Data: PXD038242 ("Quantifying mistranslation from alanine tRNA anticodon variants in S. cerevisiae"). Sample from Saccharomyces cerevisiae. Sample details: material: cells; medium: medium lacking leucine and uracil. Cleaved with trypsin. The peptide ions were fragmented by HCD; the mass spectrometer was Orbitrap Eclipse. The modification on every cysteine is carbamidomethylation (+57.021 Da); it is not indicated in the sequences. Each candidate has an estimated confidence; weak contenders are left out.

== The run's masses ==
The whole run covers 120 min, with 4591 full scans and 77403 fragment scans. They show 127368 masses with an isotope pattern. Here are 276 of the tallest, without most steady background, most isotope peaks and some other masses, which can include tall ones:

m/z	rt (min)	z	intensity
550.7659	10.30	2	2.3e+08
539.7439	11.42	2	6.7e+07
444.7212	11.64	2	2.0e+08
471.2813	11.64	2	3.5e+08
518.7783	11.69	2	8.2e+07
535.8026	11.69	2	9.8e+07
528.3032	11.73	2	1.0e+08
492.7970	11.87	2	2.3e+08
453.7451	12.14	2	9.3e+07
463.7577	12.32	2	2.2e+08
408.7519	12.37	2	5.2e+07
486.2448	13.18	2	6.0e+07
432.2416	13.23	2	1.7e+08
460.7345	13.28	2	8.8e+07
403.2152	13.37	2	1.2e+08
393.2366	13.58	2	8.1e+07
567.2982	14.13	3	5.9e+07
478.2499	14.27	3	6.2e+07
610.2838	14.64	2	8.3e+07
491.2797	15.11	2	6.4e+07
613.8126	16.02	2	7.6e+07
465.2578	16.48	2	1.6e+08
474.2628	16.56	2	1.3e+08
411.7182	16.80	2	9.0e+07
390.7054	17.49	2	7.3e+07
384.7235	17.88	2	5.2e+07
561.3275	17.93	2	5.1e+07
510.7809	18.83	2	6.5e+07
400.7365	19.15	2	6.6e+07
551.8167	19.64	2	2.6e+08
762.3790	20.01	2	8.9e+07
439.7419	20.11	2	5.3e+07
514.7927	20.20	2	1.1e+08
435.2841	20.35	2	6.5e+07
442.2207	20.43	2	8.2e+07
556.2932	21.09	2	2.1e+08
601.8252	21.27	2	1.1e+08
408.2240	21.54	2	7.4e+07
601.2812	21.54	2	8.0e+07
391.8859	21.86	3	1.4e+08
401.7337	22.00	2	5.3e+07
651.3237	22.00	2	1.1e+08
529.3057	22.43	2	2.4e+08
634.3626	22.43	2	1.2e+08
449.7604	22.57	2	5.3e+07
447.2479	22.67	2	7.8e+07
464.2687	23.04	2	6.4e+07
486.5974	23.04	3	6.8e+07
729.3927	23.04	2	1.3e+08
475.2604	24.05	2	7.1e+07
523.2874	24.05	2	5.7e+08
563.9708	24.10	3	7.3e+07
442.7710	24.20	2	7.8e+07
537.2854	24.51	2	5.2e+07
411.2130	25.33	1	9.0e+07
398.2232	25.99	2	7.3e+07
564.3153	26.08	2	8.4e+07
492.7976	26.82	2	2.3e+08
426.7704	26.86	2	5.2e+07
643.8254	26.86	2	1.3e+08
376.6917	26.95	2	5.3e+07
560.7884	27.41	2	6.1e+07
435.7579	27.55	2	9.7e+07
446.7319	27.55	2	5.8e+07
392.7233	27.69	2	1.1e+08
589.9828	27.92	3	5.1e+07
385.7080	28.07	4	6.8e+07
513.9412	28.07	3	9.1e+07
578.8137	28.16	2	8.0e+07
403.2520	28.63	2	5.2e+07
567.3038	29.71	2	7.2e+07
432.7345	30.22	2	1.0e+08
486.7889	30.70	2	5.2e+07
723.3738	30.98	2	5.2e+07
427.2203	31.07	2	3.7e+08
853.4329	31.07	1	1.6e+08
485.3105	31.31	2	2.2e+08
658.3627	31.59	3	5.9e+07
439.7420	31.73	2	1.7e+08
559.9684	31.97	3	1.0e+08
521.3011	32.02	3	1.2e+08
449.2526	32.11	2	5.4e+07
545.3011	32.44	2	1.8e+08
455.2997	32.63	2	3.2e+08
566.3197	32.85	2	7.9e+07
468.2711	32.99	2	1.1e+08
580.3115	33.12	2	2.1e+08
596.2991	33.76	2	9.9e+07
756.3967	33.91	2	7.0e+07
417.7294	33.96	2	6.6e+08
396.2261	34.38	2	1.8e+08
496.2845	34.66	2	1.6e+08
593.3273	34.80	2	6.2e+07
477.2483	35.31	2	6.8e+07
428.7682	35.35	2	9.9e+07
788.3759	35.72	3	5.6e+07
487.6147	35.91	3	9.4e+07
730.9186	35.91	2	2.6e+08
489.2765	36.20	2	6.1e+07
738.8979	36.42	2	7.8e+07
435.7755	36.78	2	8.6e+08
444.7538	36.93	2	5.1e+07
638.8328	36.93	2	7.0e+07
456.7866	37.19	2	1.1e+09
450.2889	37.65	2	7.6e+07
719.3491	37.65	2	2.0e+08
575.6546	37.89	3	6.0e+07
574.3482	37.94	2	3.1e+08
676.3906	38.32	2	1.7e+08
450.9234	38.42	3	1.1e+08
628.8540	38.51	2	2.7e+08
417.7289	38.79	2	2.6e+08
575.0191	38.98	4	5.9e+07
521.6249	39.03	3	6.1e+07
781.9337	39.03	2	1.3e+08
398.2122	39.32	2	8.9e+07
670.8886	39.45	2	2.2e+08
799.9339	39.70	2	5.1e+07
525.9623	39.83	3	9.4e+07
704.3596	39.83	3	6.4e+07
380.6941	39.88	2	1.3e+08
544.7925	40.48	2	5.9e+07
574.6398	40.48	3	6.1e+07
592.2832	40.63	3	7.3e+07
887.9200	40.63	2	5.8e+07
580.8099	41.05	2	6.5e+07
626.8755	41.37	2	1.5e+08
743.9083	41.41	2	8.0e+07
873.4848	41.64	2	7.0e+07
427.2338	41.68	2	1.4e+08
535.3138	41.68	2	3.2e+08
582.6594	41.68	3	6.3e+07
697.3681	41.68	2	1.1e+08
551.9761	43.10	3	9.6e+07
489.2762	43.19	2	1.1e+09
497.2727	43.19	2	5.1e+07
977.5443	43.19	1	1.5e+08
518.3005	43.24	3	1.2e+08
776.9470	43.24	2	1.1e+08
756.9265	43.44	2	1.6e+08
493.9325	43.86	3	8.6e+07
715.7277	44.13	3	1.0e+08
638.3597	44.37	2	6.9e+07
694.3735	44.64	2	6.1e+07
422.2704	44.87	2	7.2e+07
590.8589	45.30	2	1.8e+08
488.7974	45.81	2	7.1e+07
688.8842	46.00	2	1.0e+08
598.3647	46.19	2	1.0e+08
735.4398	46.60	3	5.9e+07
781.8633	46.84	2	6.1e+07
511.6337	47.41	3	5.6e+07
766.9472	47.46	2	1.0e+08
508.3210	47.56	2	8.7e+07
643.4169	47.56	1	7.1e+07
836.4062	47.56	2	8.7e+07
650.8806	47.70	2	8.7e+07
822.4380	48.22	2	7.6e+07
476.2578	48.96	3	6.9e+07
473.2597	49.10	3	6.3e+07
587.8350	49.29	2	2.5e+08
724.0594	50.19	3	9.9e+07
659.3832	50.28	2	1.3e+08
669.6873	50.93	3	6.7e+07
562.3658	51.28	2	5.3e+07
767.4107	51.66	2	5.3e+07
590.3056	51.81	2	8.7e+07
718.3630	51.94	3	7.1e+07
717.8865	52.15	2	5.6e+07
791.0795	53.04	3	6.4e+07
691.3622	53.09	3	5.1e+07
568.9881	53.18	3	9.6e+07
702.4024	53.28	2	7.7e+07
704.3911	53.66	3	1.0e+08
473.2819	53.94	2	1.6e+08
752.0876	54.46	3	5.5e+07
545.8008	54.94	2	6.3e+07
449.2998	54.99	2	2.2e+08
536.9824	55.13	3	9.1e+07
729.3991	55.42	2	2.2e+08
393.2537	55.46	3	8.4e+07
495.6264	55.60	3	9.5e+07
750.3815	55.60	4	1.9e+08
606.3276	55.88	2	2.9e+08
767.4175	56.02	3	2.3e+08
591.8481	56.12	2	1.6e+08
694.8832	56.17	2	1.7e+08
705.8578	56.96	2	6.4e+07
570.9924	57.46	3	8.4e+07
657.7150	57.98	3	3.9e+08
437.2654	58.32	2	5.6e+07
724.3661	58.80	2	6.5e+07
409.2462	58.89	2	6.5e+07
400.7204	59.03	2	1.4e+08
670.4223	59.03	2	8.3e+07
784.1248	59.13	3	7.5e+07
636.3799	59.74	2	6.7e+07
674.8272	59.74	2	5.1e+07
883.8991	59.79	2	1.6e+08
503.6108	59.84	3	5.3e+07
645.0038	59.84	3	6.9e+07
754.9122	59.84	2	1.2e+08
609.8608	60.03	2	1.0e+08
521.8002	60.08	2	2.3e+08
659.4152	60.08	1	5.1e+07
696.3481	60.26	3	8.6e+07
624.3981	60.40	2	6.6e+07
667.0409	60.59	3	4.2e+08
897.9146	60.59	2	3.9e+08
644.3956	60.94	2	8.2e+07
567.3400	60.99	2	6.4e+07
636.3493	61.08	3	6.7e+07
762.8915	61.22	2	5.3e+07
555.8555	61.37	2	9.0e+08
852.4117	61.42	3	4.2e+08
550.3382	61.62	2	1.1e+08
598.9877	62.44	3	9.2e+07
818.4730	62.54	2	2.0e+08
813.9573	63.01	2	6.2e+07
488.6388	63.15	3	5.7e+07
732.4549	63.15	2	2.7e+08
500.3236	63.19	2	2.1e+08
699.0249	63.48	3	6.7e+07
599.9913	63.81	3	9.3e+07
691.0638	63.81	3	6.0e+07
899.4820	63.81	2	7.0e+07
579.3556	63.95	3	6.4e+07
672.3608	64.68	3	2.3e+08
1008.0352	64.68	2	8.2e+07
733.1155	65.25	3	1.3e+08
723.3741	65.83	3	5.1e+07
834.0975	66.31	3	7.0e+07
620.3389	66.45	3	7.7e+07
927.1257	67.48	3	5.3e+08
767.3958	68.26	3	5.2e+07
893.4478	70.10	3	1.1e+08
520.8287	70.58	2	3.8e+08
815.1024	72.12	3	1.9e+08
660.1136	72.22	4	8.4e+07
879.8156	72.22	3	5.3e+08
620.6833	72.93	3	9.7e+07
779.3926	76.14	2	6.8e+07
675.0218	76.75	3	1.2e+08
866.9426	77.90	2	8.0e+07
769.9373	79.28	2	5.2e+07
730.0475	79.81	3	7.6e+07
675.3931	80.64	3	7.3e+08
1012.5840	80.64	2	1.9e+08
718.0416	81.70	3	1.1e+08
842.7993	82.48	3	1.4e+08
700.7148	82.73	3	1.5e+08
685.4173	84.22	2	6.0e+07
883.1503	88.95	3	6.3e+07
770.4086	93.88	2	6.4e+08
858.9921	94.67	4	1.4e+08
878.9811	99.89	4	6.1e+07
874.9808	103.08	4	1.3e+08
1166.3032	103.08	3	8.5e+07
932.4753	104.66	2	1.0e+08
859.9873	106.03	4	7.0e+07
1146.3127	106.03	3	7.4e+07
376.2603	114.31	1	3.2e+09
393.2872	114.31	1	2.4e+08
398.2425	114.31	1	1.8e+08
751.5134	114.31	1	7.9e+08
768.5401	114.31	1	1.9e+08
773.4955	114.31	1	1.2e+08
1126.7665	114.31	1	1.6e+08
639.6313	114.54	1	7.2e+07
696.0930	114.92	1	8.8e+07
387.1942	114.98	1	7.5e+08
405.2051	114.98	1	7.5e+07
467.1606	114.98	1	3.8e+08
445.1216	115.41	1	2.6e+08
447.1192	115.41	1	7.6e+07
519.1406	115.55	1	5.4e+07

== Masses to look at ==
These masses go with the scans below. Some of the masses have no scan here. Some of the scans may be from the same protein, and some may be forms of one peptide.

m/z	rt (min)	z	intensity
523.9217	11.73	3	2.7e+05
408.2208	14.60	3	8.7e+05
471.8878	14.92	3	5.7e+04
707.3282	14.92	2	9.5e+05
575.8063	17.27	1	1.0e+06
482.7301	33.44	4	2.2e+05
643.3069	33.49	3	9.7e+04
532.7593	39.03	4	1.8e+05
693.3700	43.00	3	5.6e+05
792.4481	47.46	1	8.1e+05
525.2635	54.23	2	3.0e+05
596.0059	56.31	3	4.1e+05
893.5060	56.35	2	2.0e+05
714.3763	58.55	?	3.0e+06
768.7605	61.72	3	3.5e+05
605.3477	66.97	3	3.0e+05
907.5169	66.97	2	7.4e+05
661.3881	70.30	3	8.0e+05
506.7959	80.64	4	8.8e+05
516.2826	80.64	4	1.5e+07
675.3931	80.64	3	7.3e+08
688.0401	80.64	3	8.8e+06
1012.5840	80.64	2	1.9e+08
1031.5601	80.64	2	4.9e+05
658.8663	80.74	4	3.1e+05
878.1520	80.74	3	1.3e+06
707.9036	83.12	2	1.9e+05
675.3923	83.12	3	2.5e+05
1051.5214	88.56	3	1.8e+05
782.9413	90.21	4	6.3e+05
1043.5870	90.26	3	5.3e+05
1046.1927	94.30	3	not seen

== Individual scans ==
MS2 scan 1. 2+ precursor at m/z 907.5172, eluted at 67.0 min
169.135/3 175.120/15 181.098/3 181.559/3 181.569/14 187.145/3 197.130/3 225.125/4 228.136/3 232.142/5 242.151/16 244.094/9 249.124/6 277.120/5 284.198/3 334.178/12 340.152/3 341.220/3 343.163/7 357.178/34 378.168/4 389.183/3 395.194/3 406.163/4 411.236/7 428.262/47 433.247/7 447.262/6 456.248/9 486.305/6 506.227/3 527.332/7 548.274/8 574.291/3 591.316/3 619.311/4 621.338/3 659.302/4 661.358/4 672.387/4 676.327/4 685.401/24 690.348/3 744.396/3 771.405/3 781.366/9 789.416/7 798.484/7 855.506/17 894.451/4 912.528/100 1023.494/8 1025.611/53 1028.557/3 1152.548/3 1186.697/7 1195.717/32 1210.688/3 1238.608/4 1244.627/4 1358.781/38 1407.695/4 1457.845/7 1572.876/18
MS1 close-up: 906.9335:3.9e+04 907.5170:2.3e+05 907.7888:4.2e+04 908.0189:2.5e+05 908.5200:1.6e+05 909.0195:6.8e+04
Fragment matches: 169.14 int VP-CO, 175.12 y1, 197.13 int VP, 225.13 b2-NH3, 228.14 int IGG, 232.14 y2, 242.15 b2, 244.09 int QD, 284.20 int K[Acetyl]I, 334.18 int YK[Acetyl], 340.15 b3-NH3, 341.22 int K[Acetyl]IG, 343.16 int QDV, 357.18 b3, 378.17 int DVY, 411.24 y4-NH3, 428.26 y4, 433.25 int VYK[Acetyl], 447.26 int YK[Acetyl]I, 456.25 b4, 506.23 int QDVY, 527.33 y5, 548.27 int DVYK[Acetyl], 591.32 a5, 619.31 b5, 685.40 y7, 771.41 b6-H2O, 789.42 b6, 798.48 y8, 855.51 y9, 912.53 y10, 1025.61 y11, 1195.72 y12, 1358.78 y13, 1457.85 y14, 1572.88 y15
Rank 1: LQDVYK[Acetyl]IGGIGTVPVGR (confident)
Source protein: Elongation factor 1-alpha (TEF1, P02994)

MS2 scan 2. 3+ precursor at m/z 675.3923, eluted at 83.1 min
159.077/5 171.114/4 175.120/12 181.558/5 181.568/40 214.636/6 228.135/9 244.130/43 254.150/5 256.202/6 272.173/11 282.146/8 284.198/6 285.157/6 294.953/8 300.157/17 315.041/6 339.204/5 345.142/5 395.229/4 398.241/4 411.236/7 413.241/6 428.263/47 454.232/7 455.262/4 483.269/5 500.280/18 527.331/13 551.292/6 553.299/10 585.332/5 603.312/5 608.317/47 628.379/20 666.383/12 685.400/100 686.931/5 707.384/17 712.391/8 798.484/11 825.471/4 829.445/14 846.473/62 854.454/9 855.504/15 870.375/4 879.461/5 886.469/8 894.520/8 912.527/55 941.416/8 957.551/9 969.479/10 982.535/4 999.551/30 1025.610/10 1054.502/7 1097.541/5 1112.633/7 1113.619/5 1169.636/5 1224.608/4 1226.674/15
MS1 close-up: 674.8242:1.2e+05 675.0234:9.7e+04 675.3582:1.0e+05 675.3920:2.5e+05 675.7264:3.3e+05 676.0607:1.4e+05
Against scan 1, the neutral mass is about 210.14 Da heavier. The peaks in common include scan 1's y1, y4, y5, y7, y8, y9, y10 and y11. Moved by the same mass: that scan's b4 to 666.38 (b6 here), b5 to 829.45 (b7 here), b6 to 999.55 (b8 here).
Fragment matches: 159.08 int GT, 171.11 int IG, 175.12 y1, 214.64 y4++, 228.14 int IGG, 254.15 int PVG, 256.20 int K[Acetyl]I-CO, 284.20 int K[Acetyl]I, 285.16 int GGIG, 339.20 int PLQ, 398.24 int K[Acetyl]IGG, 411.24 y4-NH3, 428.26 y4, 454.23 int PLQD, 500.28 b8++, 527.33 y5, 553.30 int PLQDV, 585.33 b10++, 628.38 y6, 666.38 b6, 685.40 y7, 798.48 y8, 829.45 b7, 855.50 y9, 894.52 y10-H2O, 912.53 y10, 999.55 b8, 1025.61 y11, 1112.63 b9, 1226.67 b11
Rank 1: LPLQDVYK[Acetyl]IGGIGTVPVGR (confident)
Source protein: Elongation factor 1-alpha (TEF1, P02994)

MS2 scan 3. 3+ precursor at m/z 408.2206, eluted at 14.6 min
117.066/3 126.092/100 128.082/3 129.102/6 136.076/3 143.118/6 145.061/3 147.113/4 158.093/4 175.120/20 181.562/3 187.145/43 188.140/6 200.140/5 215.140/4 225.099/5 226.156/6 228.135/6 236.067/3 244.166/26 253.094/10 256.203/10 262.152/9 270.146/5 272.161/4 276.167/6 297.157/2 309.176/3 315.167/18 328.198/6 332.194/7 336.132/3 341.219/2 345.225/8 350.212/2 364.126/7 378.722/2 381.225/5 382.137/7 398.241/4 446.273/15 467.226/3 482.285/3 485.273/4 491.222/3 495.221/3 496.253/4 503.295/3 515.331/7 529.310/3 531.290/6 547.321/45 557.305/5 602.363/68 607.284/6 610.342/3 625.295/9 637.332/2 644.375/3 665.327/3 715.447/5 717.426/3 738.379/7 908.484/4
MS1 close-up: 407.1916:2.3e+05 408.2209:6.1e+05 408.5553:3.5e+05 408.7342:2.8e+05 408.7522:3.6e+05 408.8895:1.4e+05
Fragment matches: 117.07 a2, 126.09 immonium K(ac)-NH3, 129.10 y1-H2O, 143.12 immonium K(ac), 145.06 b2, 147.11 y1, 226.16 y2-H2O, 244.17 y2, 297.16 b3-H2O, 315.17 b3, 381.23 y3, 485.27 b4, 496.25 y4, 531.29 y8-NH3++, 607.28 y5-H2O, 625.30 y5, 738.38 y6, 908.48 y7
Rank 1: SGK[Acetyl]K[Acetyl]LEDHPK (probable)
Source protein: Elongation factor 1-alpha (TEF1, P02994)

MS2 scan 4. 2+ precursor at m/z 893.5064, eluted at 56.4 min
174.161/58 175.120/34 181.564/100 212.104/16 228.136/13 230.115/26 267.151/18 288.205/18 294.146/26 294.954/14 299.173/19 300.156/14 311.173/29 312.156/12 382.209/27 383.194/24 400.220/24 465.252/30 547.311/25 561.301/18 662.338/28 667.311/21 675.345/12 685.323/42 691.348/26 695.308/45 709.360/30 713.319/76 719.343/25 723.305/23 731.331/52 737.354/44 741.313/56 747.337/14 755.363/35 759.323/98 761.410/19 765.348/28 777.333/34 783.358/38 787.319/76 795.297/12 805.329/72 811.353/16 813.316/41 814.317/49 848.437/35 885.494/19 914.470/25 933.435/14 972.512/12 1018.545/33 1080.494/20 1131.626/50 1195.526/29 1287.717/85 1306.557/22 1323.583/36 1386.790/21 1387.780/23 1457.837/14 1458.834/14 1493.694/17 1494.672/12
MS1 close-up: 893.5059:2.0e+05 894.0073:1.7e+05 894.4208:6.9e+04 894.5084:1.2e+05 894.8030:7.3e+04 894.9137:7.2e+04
Fragment matches: 212.10 b2-H2O, 228.14 int AVG, 230.12 b2, 300.16 y2-H2O, 311.17 b3-H2O, 312.16 b3-NH3, 382.21 b4-H2O, 383.19 b4-NH3, 400.22 b4, 547.31 y4, 662.34 y5, 761.41 y6, 848.44 y7, 1018.55 y8, 1131.63 y9, 1287.72 y11, 1386.79 y12, 1457.84 y13, 1458.83 y13 13C
Rank 1: QTVAVGVIK[Acetyl]SVDKTEK[Acetyl] (possible); or QTVAVGVIK[Acetyl]SVDK[Acetyl]TEK (possible)
Source protein: Elongation factor 1-alpha (TEF1, P02994)

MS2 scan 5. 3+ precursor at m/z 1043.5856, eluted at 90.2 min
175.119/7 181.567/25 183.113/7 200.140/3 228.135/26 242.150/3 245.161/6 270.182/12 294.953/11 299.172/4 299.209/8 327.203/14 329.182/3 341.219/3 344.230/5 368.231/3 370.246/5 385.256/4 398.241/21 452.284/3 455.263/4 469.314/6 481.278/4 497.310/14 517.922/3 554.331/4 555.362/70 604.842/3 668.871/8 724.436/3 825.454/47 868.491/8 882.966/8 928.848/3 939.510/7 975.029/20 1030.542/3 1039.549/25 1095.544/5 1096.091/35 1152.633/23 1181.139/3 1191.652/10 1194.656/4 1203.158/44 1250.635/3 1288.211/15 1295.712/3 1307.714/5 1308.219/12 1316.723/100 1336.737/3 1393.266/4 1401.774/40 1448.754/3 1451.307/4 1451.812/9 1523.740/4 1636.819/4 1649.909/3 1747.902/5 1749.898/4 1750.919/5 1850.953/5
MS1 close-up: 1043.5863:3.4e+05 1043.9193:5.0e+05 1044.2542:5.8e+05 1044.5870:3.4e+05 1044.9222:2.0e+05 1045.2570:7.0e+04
Fragment matches: 175.12 y1, 200.14 a3, 228.14 b3, 270.18 int VK[Acetyl], 299.21 a4, 327.20 b4, 329.18 int GK[Acetyl]T, 368.23 y3-NH3, 385.26 y3, 398.24 int K[Acetyl]GK[Acetyl], 469.31 a5, 497.31 b5, 554.33 b6, 555.36 y4, 604.84 y10++, 668.87 y11++, 724.44 b7, 825.45 y14++, 868.49 y7, 882.97 y15++, 939.51 y16++, 975.03 y17++, 1030.54 y18-H2O++, 1039.55 y18++, 1096.09 y19++, 1152.63 y20++, 1191.65 y10-NH3, 1203.16 y21++, 1288.21 y22++, 1307.71 y23-H2O++, 1308.22 y23-NH3++, 1316.72 y23++, 1336.74 y11, 1393.27 y24-NH3++, 1401.77 y24++, 1448.75 y12-NH3, 1451.31 y25++, 1451.81 y25++ 13C, 1649.91 y14, 1747.90 y15-NH3
Rank 1: AGVVK[Acetyl]GK[Acetyl]TLLEAIDAIEQPSRPTDK[Acetyl]PLR (probable)
Source protein: Elongation factor 1-alpha (TEF1, P02994)

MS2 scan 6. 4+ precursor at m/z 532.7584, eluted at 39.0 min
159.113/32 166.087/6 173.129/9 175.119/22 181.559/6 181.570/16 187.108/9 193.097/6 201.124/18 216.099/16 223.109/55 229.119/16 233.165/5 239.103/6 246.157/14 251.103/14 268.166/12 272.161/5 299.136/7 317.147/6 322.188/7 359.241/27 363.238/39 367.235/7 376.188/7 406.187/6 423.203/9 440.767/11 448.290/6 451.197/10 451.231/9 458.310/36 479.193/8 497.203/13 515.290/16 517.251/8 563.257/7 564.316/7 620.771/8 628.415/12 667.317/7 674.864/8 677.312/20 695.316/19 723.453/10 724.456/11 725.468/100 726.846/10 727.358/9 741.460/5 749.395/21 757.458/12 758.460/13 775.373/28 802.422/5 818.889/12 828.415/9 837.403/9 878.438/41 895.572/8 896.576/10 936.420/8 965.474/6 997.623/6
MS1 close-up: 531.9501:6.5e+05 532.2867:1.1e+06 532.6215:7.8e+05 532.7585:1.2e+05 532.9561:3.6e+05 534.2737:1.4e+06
Fragment matches: 173.13 a2, 175.12 y1, 201.12 b2, 272.16 b3, 406.19 y3, 517.25 y13+++, 563.26 y9++, 620.77 y10++, 677.31 y11++, 726.85 y12++, 775.37 y13++, 818.89 y14++, 828.42 y7, 965.47 y8
Rank 1: ISAGYSPVLDCHTAHIACR (confident)
Source protein: Elongation factor 1-alpha (TEF1, P02994)

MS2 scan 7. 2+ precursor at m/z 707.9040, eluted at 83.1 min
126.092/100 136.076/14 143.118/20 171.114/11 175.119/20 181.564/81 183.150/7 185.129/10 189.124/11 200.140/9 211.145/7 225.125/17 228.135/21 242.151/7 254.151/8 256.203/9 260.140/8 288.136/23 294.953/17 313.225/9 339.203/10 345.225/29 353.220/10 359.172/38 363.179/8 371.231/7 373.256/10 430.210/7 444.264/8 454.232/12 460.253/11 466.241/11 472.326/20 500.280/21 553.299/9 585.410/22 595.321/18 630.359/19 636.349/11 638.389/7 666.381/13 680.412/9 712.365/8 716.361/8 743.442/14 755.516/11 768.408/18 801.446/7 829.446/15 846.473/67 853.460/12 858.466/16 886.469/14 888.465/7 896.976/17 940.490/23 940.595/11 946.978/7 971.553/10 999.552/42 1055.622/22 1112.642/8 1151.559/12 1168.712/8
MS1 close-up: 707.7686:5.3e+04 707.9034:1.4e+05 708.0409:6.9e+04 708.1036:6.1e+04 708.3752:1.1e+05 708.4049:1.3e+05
Compared with scan 2, the neutral mass is about 609.36 Da lighter. Recurring here: that scan's b6, b7, b8, b8++ and b9. Shifted by that mass: that scan's y8 to 189.12 (y2 here).
Fragment matches: 126.09 immonium K(ac)-NH3, 136.08 immonium Y, 143.12 immonium K(ac), 171.11 y2-H2O, 183.15 a2, 189.12 y2, 211.15 b2, 228.14 y3-H2O, 500.28 b8++, 638.39 a6, 666.38 b6, 829.45 b7, 971.55 a8, 999.55 b8, 1112.64 b9
Rank 1: LPLQDVYK[Acetyl]IGGIG (likely)
Source protein: Elongation factor 1-alpha (TEF1, P02994), if the peptide is right

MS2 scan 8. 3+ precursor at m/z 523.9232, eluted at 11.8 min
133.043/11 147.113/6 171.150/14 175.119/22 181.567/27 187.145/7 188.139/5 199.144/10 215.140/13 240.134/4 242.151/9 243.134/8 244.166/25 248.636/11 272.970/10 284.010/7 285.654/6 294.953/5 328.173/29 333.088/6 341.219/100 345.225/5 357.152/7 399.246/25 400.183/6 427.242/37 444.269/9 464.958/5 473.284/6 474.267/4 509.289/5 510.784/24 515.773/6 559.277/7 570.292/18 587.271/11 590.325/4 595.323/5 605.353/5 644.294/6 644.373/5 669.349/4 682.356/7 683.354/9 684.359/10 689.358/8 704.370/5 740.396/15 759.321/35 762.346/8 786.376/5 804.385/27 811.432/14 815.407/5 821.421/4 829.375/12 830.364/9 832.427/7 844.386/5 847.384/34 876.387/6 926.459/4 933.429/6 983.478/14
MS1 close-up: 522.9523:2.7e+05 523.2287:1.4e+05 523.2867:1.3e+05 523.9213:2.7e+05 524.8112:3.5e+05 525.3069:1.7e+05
Fragment matches: 133.04 immonium C(cam), 147.11 y1, 242.15 int AK[Acetyl], 244.17 y2, 328.17 b3, 333.09 int CGD, 341.22 y3, 399.25 a4, 400.18 int K[Acetyl]ND, 427.24 b4, 559.28 a5, 570.29 y5, 587.27 b5, 644.29 b6, 740.40 y6, 759.32 b7, 811.43 y7, 830.36 b8, 926.46 y8, 983.48 y9
Rank 1: RGNVCGDAK[Acetyl]NDPPK (confident)
Source protein: Elongation factor 1-alpha (TEF1, P02994)

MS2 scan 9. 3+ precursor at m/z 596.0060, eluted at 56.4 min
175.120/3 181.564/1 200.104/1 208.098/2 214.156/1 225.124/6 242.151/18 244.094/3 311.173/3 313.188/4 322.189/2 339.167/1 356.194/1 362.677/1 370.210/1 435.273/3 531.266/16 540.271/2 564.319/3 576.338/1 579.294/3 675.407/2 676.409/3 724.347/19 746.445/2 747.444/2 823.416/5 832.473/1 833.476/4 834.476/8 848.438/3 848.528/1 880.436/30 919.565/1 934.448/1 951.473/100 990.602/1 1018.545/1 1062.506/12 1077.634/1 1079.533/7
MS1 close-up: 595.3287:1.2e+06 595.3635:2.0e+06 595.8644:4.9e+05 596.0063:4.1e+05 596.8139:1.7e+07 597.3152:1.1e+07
Fragment matches: 311.17 b3-H2O, 848.44 y7, 1018.55 y8
Rank 1: QTVAVGVIK[Acetyl]SVDKTEK[Acetyl] (unlikely); or QTVAVGVIKSVDK[Acetyl]TEK[Acetyl] (unlikely)
Source protein: Elongation factor 1-alpha (TEF1, P02994), if the peptide is right

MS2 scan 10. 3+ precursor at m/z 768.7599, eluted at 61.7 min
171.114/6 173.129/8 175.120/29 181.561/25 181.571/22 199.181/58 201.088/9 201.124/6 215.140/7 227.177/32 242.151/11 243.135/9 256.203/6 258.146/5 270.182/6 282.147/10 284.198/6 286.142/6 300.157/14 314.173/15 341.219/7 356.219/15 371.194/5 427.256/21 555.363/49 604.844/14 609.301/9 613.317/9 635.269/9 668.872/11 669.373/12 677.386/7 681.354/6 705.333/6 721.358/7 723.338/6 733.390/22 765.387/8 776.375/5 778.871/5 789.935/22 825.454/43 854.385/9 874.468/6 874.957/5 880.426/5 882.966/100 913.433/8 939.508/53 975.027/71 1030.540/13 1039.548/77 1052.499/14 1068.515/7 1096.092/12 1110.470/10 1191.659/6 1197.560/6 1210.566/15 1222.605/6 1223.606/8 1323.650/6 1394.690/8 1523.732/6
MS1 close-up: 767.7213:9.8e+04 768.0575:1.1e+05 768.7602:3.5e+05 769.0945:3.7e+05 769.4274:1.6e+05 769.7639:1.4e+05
Against scan 5, the neutral mass is about 824.48 Da lighter. Shared peaks include scan 5's y10++, y11++, y14++, y15++, y16++, y17++, y18++ and y19++.
Fragment matches: 175.12 y1, 199.18 a2, 201.09 int EA, 215.14 int LE-CO, 227.18 b2, 243.14 int LE, 258.15 int DK[Acetyl]-CO, 286.14 int DK[Acetyl], 300.16 int AID, 314.17 int LEA, 356.22 b3, 371.19 int IEQ, 427.26 b4, 555.36 y4, 604.84 y10++, 668.87 y11++, 669.37 y11++ 13C, 733.39 y12++, 789.94 y13++, 825.45 y14++, 882.97 y15++, 939.51 y16++, 975.03 y17++, 1030.54 y18-H2O++, 1039.55 y18++, 1096.09 y19++, 1191.66 y10-NH3
Rank 1: LLEAIDAIEQPSRPTDK[Acetyl]PLR (confident)
Source protein: Elongation factor 1-alpha (TEF1, P02994)

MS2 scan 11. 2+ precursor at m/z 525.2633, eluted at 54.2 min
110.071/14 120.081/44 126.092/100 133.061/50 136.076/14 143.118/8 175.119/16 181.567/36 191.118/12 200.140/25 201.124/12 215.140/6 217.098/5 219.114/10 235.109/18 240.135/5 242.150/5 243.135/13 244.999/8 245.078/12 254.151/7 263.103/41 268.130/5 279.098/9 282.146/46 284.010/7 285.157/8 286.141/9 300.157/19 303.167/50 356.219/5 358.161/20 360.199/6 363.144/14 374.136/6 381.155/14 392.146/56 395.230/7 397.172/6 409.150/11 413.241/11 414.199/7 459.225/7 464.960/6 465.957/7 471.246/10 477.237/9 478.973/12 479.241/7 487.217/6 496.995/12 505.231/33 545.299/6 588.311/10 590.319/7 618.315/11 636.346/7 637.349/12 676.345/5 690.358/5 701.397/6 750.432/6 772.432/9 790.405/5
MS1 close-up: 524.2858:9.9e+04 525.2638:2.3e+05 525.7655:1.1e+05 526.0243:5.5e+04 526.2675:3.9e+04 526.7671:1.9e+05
Fragment matches: 120.08 immonium F, 126.09 immonium K(ac)-NH3, 133.06 y1, 143.12 immonium K(ac), 235.11 a2, 263.10 b2, 285.16 y2-H2O, 286.14 y2-NH3, 303.17 y2, 356.22 int ELL, 358.16 int DEL, 374.14 b3-H2O, 392.15 b3, 395.23 int LEK[Acetyl]-H2O, 413.24 int LEK[Acetyl], 414.20 y3-H2O, 471.25 int DELL, 477.24 a4, 487.22 b4-H2O, 505.23 b4, 545.30 y4, 590.32 a5, 618.32 b5
Rank 1: FDELLEK[Acetyl]N (confident)
Source protein: Elongation factor 1-alpha (TEF1, P02994)

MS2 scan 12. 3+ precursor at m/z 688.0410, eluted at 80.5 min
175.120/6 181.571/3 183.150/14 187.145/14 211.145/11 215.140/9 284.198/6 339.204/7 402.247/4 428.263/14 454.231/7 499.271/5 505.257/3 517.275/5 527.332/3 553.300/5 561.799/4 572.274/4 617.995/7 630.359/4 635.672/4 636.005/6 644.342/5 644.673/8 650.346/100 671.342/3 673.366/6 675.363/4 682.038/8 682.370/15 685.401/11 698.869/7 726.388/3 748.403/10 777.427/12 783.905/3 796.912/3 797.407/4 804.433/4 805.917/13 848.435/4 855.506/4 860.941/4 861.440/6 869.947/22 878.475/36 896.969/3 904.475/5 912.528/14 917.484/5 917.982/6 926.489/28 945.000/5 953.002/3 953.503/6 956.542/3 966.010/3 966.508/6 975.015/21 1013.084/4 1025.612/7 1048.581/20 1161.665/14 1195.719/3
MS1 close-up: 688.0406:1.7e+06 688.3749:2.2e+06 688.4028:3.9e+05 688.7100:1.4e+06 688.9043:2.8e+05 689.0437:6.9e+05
Against scan 2, the neutral mass is about 37.95 Da heavier. Recurring here: scan 2's y1, y4, y5, y7, y9, y10 and y11.
Fragment matches: 175.12 y1, 183.15 a2, 211.15 b2, 339.20 int PLQ, 428.26 y4, 454.23 int PLQD, 527.33 y5, 553.30 int PLQDV, 618.00 y17+++, 650.35 y18+++, 682.04 precursor-H2O+++, 682.37 precursor-NH3+++, 685.40 y7, 698.87 y13++, 748.40 y14++, 796.91 y15-H2O++, 797.41 y15-NH3++, 805.92 y15++, 855.51 y9, 860.94 y16-H2O++, 861.44 y16-NH3++, 869.95 y16++, 912.53 y10, 917.48 y17-H2O++, 917.98 y17-NH3++, 926.49 y17++, 966.01 y18-H2O++, 966.51 y18-NH3++, 975.02 y18++, 1025.61 y11
Rank 1: LPLQDVY[Phospho]KIGGIGTVPVGR (probable)
Source protein: Elongation factor 1-alpha (TEF1, P02994)

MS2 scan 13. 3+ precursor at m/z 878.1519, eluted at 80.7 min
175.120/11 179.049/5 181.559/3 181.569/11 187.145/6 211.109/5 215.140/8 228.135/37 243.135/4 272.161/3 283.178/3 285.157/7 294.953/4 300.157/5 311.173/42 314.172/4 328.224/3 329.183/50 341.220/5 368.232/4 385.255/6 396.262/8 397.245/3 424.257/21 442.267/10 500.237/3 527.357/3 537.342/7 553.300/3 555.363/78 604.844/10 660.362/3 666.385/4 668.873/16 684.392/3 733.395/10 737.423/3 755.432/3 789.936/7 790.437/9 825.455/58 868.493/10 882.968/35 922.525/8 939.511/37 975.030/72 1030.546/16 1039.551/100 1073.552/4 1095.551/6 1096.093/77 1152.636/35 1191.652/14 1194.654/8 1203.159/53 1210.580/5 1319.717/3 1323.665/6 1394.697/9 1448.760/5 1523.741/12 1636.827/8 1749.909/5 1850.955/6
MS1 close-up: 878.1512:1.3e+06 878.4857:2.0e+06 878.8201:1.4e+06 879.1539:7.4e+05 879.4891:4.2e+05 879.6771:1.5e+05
Compared with scan 10, the neutral mass is about 328.18 Da heavier. Shared peaks include that scan's y10++, y11++, y12++, y13++, y14++, y16++, y17++ and y19++. Moved by the same mass: that scan's b3 to 684.39 (b6 here), b4 to 755.43 (b7 here).
Fragment matches: 175.12 y1, 187.15 int TL-CO, 211.11 b2-NH3, 215.14 int TL, 228.14 b2, 243.14 int LE, 272.16 int K[Acetyl]T, 300.16 int AID, 311.17 b3-H2O, 314.17 int LEA, 328.22 int TLL, 329.18 b3, 368.23 y3-NH3, 385.26 y3, 424.26 b4-H2O, 442.27 b4, 537.34 b5-H2O, 555.36 y4, 604.84 y10++, 660.36 y11-NH3++, 666.39 b6-H2O, 668.87 y11++, 684.39 b6, 733.40 y12++, 737.42 b7-H2O, 755.43 b7, 789.94 y13++, 790.44 y13++ 13C, 825.46 y14++, 868.49 y7, 939.51 y16++, 975.03 y17++, 1030.55 b19-H2O++, 1039.55 b19++, 1096.09 y19++, 1152.64 y20++, 1191.65 y10-NH3, 1194.65 y21-NH3++, 1203.16 y21++, 1319.72 y11-NH3, 1448.76 y12-NH3
Rank 1: GK[Acetyl]TLLEAIDAIEQPSRPTDK[Acetyl]PLR (probable)
Source protein: Elongation factor 1-alpha (TEF1, P02994)

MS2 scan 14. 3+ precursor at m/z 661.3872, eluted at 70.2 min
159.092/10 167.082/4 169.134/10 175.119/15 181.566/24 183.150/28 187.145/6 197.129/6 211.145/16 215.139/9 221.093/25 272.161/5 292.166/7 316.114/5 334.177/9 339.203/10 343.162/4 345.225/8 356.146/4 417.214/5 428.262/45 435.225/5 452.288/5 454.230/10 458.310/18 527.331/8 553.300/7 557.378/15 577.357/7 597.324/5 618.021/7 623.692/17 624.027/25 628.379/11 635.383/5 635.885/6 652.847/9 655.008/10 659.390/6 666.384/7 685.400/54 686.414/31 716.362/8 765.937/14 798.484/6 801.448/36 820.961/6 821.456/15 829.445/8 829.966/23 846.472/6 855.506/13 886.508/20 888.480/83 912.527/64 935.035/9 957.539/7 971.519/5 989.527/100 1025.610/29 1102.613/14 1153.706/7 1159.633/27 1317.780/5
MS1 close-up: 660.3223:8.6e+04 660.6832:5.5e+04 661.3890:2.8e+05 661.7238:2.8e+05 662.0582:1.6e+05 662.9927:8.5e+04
Against scan 2, the neutral mass is about 42.02 Da lighter. Shared peaks include that scan's y4, y5, y6, y7, y8, y9, y10 and y11. Moved by the same mass: scan 2's b8 to 957.54.
Fragment matches: 169.13 int VP-CO, 175.12 y1, 183.15 a2, 197.13 int VP, 211.15 b2, 272.16 int IGT, 292.17 int YK, 339.20 int PLQ, 343.16 int QDV, 428.26 y4, 452.29 b4, 454.23 int PLQD, 527.33 y5, 553.30 int PLQDV, 577.36 y12++, 623.69 y18+++, 624.03 y18+++ 13C, 628.38 y6, 666.38 b6, 685.40 y7, 716.36 int PLQDVY, 765.94 y15++, 798.48 y8, 801.45 a7, 820.96 y16-H2O++, 821.46 y16-NH3++, 829.45 b7, 829.97 y16++, 855.51 y9, 886.51 y17++, 912.53 y10, 935.04 y18++, 957.54 b8, 1025.61 y11, 1153.71 y12
Rank 1: LPLQDVYKIGGIGTVPVGR (confident)
Source protein: Elongation factor 1-alpha (TEF1, P02994)

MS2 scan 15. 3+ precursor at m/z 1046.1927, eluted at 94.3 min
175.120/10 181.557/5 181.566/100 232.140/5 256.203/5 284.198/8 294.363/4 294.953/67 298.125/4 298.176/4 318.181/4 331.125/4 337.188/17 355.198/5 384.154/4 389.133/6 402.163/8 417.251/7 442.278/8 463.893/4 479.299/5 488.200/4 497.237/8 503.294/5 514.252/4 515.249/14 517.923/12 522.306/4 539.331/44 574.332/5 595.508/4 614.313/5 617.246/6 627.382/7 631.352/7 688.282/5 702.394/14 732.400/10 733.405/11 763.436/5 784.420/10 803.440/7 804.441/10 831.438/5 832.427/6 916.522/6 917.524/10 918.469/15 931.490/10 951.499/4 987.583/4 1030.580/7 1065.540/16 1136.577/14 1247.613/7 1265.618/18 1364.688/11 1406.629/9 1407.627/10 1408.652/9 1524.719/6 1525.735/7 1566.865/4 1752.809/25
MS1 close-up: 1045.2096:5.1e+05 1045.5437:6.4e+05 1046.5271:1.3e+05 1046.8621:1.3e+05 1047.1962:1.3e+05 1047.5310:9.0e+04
Fragment matches: 175.12 y1, 232.14 y2, 284.20 int ALV, 331.13 b4, 337.19 int PSK[Acetyl]-H2O, 355.20 int PSK[Acetyl], 384.15 b5-H2O, 389.13 int PMC, 402.16 b5, 417.25 int VK[Acetyl]F, 442.28 y4, 488.20 int PMCV, 497.24 b6-H2O, 515.25 b6, 522.31 y5-NH3, 539.33 y5, 614.31 b7, 617.25 int PMCVE, 688.28 int PMCVEA, 702.39 y6, 732.40 b14-H2O++, 784.42 b8, 831.44 y7, 918.47 y8, 931.49 b9, 1065.54 y9, 1136.58 y10, 1247.61 y11-H2O, 1265.62 y11, 1364.69 y12, 1524.72 y13, 1525.74 y13 13C, 1752.81 y15
Rank 1: SGDAALVK[Acetyl]FVPSK[Acetyl]PMCVEAFSEYPPLGR (probable)
Source protein: Elongation factor 1-alpha (TEF1, P02994)

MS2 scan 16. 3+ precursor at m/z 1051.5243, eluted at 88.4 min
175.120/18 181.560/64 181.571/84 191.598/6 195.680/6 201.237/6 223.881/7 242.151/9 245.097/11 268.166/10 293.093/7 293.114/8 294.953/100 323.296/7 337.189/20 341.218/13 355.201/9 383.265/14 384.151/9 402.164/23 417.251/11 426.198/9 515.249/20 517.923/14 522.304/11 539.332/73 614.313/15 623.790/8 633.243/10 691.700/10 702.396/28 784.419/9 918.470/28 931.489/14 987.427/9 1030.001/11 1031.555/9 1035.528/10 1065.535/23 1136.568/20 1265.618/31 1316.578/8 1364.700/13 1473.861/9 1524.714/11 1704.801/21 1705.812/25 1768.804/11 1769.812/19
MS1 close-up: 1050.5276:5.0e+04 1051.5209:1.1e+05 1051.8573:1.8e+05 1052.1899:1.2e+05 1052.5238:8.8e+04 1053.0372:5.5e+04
Relative to scan 15, the neutral mass is about 15.99 Da heavier. Shared peaks include that scan's y5, y6, y8, y9, y10, y11, y12 and y13. Shifted by that mass: that scan's y15 to 1768.80.
Fragment matches: 175.12 y1, 268.17 int PLG, 337.19 int PSK[Acetyl]-H2O, 355.20 int PSK[Acetyl], 383.27 int LVK[Acetyl], 384.15 b5-H2O, 402.16 b5, 417.25 int VK[Acetyl]F, 515.25 b6, 522.30 y5-NH3, 539.33 y5, 614.31 b7, 633.24 int PM[Oxidation]CVE, 702.40 y6, 784.42 b8, 918.47 y8, 931.49 b9, 1065.54 y9, 1136.57 y10, 1265.62 y11, 1364.70 y12, 1524.71 y13, 1704.80 y15-CH4SO, 1705.81 y15-CH4SO 13C, 1768.80 y15, 1769.81 y15 13C
Rank 1: SGDAALVK[Acetyl]FVPSK[Acetyl]PM[Oxidation]CVEAFSEYPPLGR (probable)
Source protein: Elongation factor 1-alpha (TEF1, P02994)

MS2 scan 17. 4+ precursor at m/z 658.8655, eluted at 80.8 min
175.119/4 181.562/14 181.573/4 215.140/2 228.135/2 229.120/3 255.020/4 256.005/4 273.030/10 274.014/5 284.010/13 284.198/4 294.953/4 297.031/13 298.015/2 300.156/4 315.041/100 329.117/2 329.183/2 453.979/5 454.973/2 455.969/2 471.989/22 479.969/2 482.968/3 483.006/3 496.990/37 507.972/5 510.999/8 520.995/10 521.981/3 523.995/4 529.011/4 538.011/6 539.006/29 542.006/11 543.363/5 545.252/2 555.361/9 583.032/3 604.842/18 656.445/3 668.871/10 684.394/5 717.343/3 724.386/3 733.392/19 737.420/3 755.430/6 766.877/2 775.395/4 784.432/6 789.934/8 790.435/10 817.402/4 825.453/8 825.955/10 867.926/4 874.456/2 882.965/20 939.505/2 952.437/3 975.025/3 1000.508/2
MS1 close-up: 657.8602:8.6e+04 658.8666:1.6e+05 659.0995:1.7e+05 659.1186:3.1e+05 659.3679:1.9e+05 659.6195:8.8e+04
The same neutral mass as scan 13, at another charge and at about the same time. Shared peaks include scan 13's y1, y10++, y11++, y12++, y13++, y14++, y16++ and y17++.
Fragment matches: 175.12 y1, 228.14 b2, 300.16 int AID, 329.18 b3, 604.84 y10++, 668.87 y11++, 684.39 b6, 724.39 y12-H2O++, 733.39 y12++, 737.42 b7-H2O, 755.43 b7, 789.93 y13++, 790.44 y13++ 13C, 825.45 y14++, 825.96 y14++ 13C, 939.51 y16++, 975.03 y17++
Rank 1: GK[Acetyl]TLLEAIDAIEQPSRPTDK[Acetyl]PLR (probable)
Source protein: Elongation factor 1-alpha (TEF1, P02994)

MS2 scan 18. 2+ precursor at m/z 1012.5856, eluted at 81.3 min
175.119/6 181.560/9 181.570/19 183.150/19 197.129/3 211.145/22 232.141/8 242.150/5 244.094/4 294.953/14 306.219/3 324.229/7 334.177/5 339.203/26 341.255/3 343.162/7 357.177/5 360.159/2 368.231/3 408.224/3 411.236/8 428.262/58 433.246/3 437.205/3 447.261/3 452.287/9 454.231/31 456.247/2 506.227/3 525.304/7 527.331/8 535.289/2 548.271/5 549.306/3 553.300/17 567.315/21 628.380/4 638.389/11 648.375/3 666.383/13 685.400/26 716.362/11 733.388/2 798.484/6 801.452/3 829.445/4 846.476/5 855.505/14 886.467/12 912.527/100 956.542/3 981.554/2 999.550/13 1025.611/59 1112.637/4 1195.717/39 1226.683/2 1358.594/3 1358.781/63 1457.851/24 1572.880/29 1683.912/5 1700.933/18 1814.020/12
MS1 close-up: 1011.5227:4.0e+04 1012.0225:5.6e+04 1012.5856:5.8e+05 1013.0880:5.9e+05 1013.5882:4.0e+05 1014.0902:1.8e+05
The same neutral mass as scan 2, at another charge, but 2 min earlier. Shared peaks include that scan's y4, y5, y6, y7, y8, y9, y10 and y11.
Fragment matches: 175.12 y1, 183.15 a2, 197.13 int VP, 211.15 b2, 232.14 y2, 242.15 int LQ, 244.09 int QD, 306.22 b3-H2O, 324.23 b3, 334.18 int YK[Acetyl], 339.20 int PLQ, 343.16 int QDV, 357.18 int LQD, 411.24 y4-NH3, 428.26 y4, 433.25 int VYK[Acetyl], 447.26 int YK[Acetyl]I, 452.29 b4, 454.23 int PLQD, 456.25 int LQDV, 506.23 int QDVY, 527.33 y5, 548.27 int DVYK[Acetyl], 549.31 b5-H2O, 553.30 int PLQDV, 567.32 b5, 628.38 y6, 638.39 a6, 648.38 b6-H2O, 666.38 b6, 685.40 y7, 716.36 int PLQDVY, 798.48 y8, 801.45 a7, 829.45 b7, 855.51 y9, 912.53 y10, 999.55 b8, 1025.61 y11, 1112.64 b9, 1195.72 y12, 1226.68 b11, 1358.78 y13, 1457.85 y14, 1572.88 y15, 1683.91 y16-NH3, 1700.93 y16, 1814.02 y17
Rank 1: LPLQDVYK[Acetyl]IGGIGTVPVGR (confident)
Source protein: Elongation factor 1-alpha (TEF1, P02994)

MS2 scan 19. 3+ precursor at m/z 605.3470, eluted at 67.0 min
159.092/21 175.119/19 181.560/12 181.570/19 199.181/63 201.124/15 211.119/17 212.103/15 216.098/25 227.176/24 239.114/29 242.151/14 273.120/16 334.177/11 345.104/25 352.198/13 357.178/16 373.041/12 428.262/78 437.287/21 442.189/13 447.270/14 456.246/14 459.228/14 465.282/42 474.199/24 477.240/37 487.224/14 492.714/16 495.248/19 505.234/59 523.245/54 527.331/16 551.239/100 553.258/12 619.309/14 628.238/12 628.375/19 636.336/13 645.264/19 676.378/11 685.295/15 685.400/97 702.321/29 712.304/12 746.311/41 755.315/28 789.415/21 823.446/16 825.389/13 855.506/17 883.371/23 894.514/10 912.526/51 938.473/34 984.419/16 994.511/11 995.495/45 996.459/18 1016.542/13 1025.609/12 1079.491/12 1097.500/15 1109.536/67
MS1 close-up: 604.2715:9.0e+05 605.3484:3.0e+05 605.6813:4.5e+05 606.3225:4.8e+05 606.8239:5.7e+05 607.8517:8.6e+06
The same neutral mass as scan 1, in a different charge state and at about the same time. Recurring here: scan 1's b6, y1, y4, y5, y7, y9, y10 and y11.
Fragment matches: 175.12 y1, 242.15 b2, 357.18 b3, 428.26 y4, 456.25 b4, 527.33 y5, 619.31 b5, 628.38 y6, 685.40 y7, 789.42 b6, 855.51 y9, 894.51 y10-H2O, 912.53 y10, 1016.54 b9, 1025.61 y11
Rank 1: LQDVYK[Acetyl]IGGIGTVPVGR (confident)
Source protein: Elongation factor 1-alpha (TEF1, P02994)

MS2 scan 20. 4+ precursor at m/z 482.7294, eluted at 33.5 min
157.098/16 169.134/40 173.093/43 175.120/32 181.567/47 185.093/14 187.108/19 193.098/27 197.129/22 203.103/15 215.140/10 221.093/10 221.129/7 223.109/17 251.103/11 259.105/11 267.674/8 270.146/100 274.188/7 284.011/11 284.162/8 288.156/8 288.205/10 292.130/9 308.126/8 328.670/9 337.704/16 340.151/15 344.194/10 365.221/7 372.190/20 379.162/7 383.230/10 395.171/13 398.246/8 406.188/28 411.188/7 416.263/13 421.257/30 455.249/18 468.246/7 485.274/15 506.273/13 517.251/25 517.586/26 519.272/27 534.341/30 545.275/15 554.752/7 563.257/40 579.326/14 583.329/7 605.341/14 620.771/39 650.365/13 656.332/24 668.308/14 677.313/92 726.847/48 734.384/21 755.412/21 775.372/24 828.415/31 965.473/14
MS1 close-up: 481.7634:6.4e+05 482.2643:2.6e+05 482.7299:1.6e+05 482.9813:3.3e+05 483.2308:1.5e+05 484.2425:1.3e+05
Against scan 6, this peptide measures about 200.12 Da lighter. Recurring here: that scan's y7, y8, y9++, y10++, y11++, y12++, y13++ and y13+++.
Fragment matches: 175.12 y1, 284.16 int SPV, 292.13 b3, 308.13 int GYS, 328.67 y5++, 379.16 b4, 406.19 y3, 517.25 y13+++, 517.59 y13+++ 13C, 519.27 y4, 563.26 y9++, 620.77 y10++, 656.33 y5, 668.31 y11-H2O++, 677.31 y11++, 726.85 y12++, 775.37 y13++, 828.42 y7, 965.47 y8
Rank 1: AGYSPVLDCHTAHIACR (confident)
Source protein: Elongation factor 1-alpha (TEF1, P02994)

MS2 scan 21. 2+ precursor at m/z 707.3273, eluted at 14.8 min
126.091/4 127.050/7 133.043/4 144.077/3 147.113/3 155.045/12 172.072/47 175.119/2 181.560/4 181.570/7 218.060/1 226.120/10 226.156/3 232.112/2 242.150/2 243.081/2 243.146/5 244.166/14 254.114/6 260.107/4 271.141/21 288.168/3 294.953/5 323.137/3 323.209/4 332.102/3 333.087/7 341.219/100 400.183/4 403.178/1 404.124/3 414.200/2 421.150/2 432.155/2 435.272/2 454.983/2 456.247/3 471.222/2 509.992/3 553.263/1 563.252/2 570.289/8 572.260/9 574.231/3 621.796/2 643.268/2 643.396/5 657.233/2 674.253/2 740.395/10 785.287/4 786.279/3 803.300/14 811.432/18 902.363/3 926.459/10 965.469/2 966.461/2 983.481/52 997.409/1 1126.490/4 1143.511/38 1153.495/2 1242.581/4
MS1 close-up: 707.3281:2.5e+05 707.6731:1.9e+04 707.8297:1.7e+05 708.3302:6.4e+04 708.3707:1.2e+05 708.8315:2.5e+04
Against scan 8, this peptide measures about 156.11 Da lighter. Recurring here: scan 8's y1, y2, y3, y5, y6, y7, y8 and y9. Moved by the same mass: scan 8's b4 to 271.14 (b3 here), b8 to 674.25 (b7 here).
Fragment matches: 126.09 immonium K(ac)-NH3, 133.04 immonium C(cam), 144.08 a2, 147.11 y1, 155.05 b2-NH3, 172.07 b2, 218.06 int CG, 226.16 y2-H2O, 232.11 int VC-CO, 242.15 int AK[Acetyl], 243.15 a3, 244.17 y2, 254.11 b3-NH3, 260.11 int VC, 271.14 b3, 323.21 y3-H2O, 333.09 int CGD, 341.22 y3, 400.18 int K[Acetyl]ND, 404.12 int CGDA, 414.20 int GDAK[Acetyl], 432.16 int VCGD, 456.25 y4, 471.22 int DAK[Acetyl]N, 553.26 y5-NH3, 563.25 y10-H2O++, 570.29 y5, 572.26 y10++, 621.80 y11++, 657.23 b7-NH3, 674.25 b7, 740.40 y6, 811.43 y7, 926.46 y8, 965.47 y9-H2O, 966.46 y9-NH3, 983.48 y9, 1126.49 y10-NH3, 1143.51 y10, 1242.58 y11
Rank 1: GNVCGDAK[Acetyl]NDPPK (confident)
Source protein: Elongation factor 1-alpha (TEF1, P02994)

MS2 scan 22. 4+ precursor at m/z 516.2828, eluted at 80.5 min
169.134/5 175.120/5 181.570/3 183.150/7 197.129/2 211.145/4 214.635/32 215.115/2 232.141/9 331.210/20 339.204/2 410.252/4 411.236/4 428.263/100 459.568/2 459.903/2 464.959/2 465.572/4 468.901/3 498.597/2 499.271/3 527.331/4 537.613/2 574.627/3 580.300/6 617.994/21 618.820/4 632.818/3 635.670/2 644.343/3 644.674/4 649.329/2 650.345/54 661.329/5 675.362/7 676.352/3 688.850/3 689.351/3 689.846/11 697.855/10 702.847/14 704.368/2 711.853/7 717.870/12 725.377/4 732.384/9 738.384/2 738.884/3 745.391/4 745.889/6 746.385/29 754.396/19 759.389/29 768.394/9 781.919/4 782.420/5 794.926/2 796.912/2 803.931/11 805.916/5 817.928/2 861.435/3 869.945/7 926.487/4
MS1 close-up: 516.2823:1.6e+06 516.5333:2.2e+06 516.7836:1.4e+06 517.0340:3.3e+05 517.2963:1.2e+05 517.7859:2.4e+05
Same neutral mass as scan 12, at another charge and at about the same time. Recurring here: that scan's y1, y4, y5, y15++, y16++, y17++, y17+++ and y18+++.
Fragment matches: 169.13 int VP-CO, 175.12 y1, 183.15 a2, 197.13 int VP, 211.15 b2, 214.64 y4++, 215.12 y2-NH3, 232.14 y2, 331.21 y3, 339.20 int PLQ, 410.25 y4-H2O, 411.24 y4-NH3, 428.26 y4, 499.27 y14+++, 527.33 y5, 537.61 y15+++, 580.30 y16+++, 617.99 y17+++, 632.82 b11++, 650.35 y18+++, 717.87 b13++, 759.39 b14-H2O++, 768.39 b14++, 796.91 y15-H2O++, 805.92 y15++, 817.93 b15++, 861.44 y16-NH3++, 869.95 y16++, 926.49 y17++
Rank 1: LPLQDVY[Phospho]KIGGIGTVPVGR (confident)
Source protein: Elongation factor 1-alpha (TEF1, P02994)

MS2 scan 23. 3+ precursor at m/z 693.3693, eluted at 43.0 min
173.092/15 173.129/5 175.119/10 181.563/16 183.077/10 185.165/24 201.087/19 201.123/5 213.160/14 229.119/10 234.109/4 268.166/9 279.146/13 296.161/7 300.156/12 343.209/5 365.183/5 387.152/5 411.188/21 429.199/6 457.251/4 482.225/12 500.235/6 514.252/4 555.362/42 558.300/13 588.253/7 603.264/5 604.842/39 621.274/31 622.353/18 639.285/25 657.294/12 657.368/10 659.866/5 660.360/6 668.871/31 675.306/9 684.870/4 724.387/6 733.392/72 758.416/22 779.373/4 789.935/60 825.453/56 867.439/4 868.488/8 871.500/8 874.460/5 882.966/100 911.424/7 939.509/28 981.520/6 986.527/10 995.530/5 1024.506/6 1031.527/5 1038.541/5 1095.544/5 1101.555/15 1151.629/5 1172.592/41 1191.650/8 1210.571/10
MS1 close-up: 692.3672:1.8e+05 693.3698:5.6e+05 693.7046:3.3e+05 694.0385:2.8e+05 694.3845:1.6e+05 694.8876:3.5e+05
Relative to scan 10, the neutral mass is about 226.17 Da lighter. The peaks in common include that scan's y4, y10++, y11++, y12++, y13++, y14++, y15++ and y16++. Shifted by that mass: that scan's b4 to 201.09 (b2 here).
Fragment matches: 173.09 a2, 175.12 y1, 183.08 b2-H2O, 201.09 b2, 201.12 int ID-CO, 229.12 int ID, 268.17 int K[Acetyl]P, 296.16 b3-H2O, 300.16 int AID, 411.19 b4-H2O, 429.20 b4, 482.23 b5-H2O, 500.24 b5, 555.36 y4, 604.84 y10++, 659.87 y11-H2O++, 660.36 y11-NH3++, 668.87 y11++, 724.39 y12-H2O++, 733.39 y12++, 789.94 y13++, 825.45 y14++, 868.49 y7, 874.46 y15-NH3++, 882.97 y15++, 939.51 y16++, 1191.65 y10-NH3
Rank 1: EAIDAIEQPSRPTDK[Acetyl]PLR (confident)
Source protein: Elongation factor 1-alpha (TEF1, P02994)

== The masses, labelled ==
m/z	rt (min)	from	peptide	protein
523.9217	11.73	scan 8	RGNVCGDAK[Acetyl]NDPPK	TEF1
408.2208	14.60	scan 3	SGK[Acetyl]K[Acetyl]LEDHPK	TEF1
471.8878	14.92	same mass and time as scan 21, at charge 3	GNVCGDAK[Acetyl]NDPPK	TEF1
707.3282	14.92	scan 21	GNVCGDAK[Acetyl]NDPPK	TEF1
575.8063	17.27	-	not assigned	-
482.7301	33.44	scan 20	AGYSPVLDCHTAHIACR	TEF1
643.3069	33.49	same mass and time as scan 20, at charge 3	AGYSPVLDCHTAHIACR	TEF1
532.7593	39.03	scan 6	ISAGYSPVLDCHTAHIACR	TEF1
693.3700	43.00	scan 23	EAIDAIEQPSRPTDK[Acetyl]PLR	TEF1
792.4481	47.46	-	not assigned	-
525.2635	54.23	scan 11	FDELLEK[Acetyl]N	TEF1
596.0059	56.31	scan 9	QTVAVGVIK[Acetyl]SVDKTEK[Acetyl] (only a guess)	TEF1, if the peptide is right
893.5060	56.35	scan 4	QTVAVGVIK[Acetyl]SVDKTEK[Acetyl] (site uncertain)	TEF1
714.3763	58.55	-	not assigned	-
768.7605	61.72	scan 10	LLEAIDAIEQPSRPTDK[Acetyl]PLR	TEF1
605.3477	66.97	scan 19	LQDVYK[Acetyl]IGGIGTVPVGR	TEF1
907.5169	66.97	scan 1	LQDVYK[Acetyl]IGGIGTVPVGR	TEF1
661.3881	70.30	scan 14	LPLQDVYKIGGIGTVPVGR	TEF1
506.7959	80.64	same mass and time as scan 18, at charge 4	LPLQDVYK[Acetyl]IGGIGTVPVGR	TEF1
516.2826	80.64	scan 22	LPLQDVY[Phospho]KIGGIGTVPVGR	TEF1
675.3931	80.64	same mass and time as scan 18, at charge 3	LPLQDVYK[Acetyl]IGGIGTVPVGR	TEF1
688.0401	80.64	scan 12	LPLQDVY[Phospho]KIGGIGTVPVGR	TEF1
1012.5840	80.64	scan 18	LPLQDVYK[Acetyl]IGGIGTVPVGR	TEF1
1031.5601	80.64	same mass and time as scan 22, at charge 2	LPLQDVY[Phospho]KIGGIGTVPVGR	TEF1
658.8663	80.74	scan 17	GK[Acetyl]TLLEAIDAIEQPSRPTDK[Acetyl]PLR	TEF1
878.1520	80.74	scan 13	GK[Acetyl]TLLEAIDAIEQPSRPTDK[Acetyl]PLR	TEF1
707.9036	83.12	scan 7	LPLQDVYK[Acetyl]IGGIG (uncertain)	TEF1, if the peptide is right
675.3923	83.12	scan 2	LPLQDVYK[Acetyl]IGGIGTVPVGR	TEF1
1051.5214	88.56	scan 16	SGDAALVK[Acetyl]FVPSK[Acetyl]PM[Oxidation]CVEAFSEYPPLGR	TEF1
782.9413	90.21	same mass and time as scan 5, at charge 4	AGVVK[Acetyl]GK[Acetyl]TLLEAIDAIEQPSRPTDK[Acetyl]PLR	TEF1
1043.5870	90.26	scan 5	AGVVK[Acetyl]GK[Acetyl]TLLEAIDAIEQPSRPTDK[Acetyl]PLR	TEF1
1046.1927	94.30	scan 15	SGDAALVK[Acetyl]FVPSK[Acetyl]PMCVEAFSEYPPLGR	TEF1

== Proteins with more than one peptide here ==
- Scans 1, 2, 3, 4, 5, 6, 8, 10, 11, 12, 13, 14, 15, 16, 17, 18, 19, 20, 21, 22 and 23: 14 peptides of Elongation factor 1-alpha (TEF1, P02994). These scans cover residues 218-264, 320-333, 351-377, 381-390, 394-421 and 429-444 of its 458 residues. Scans 7 and 9 may belong here too.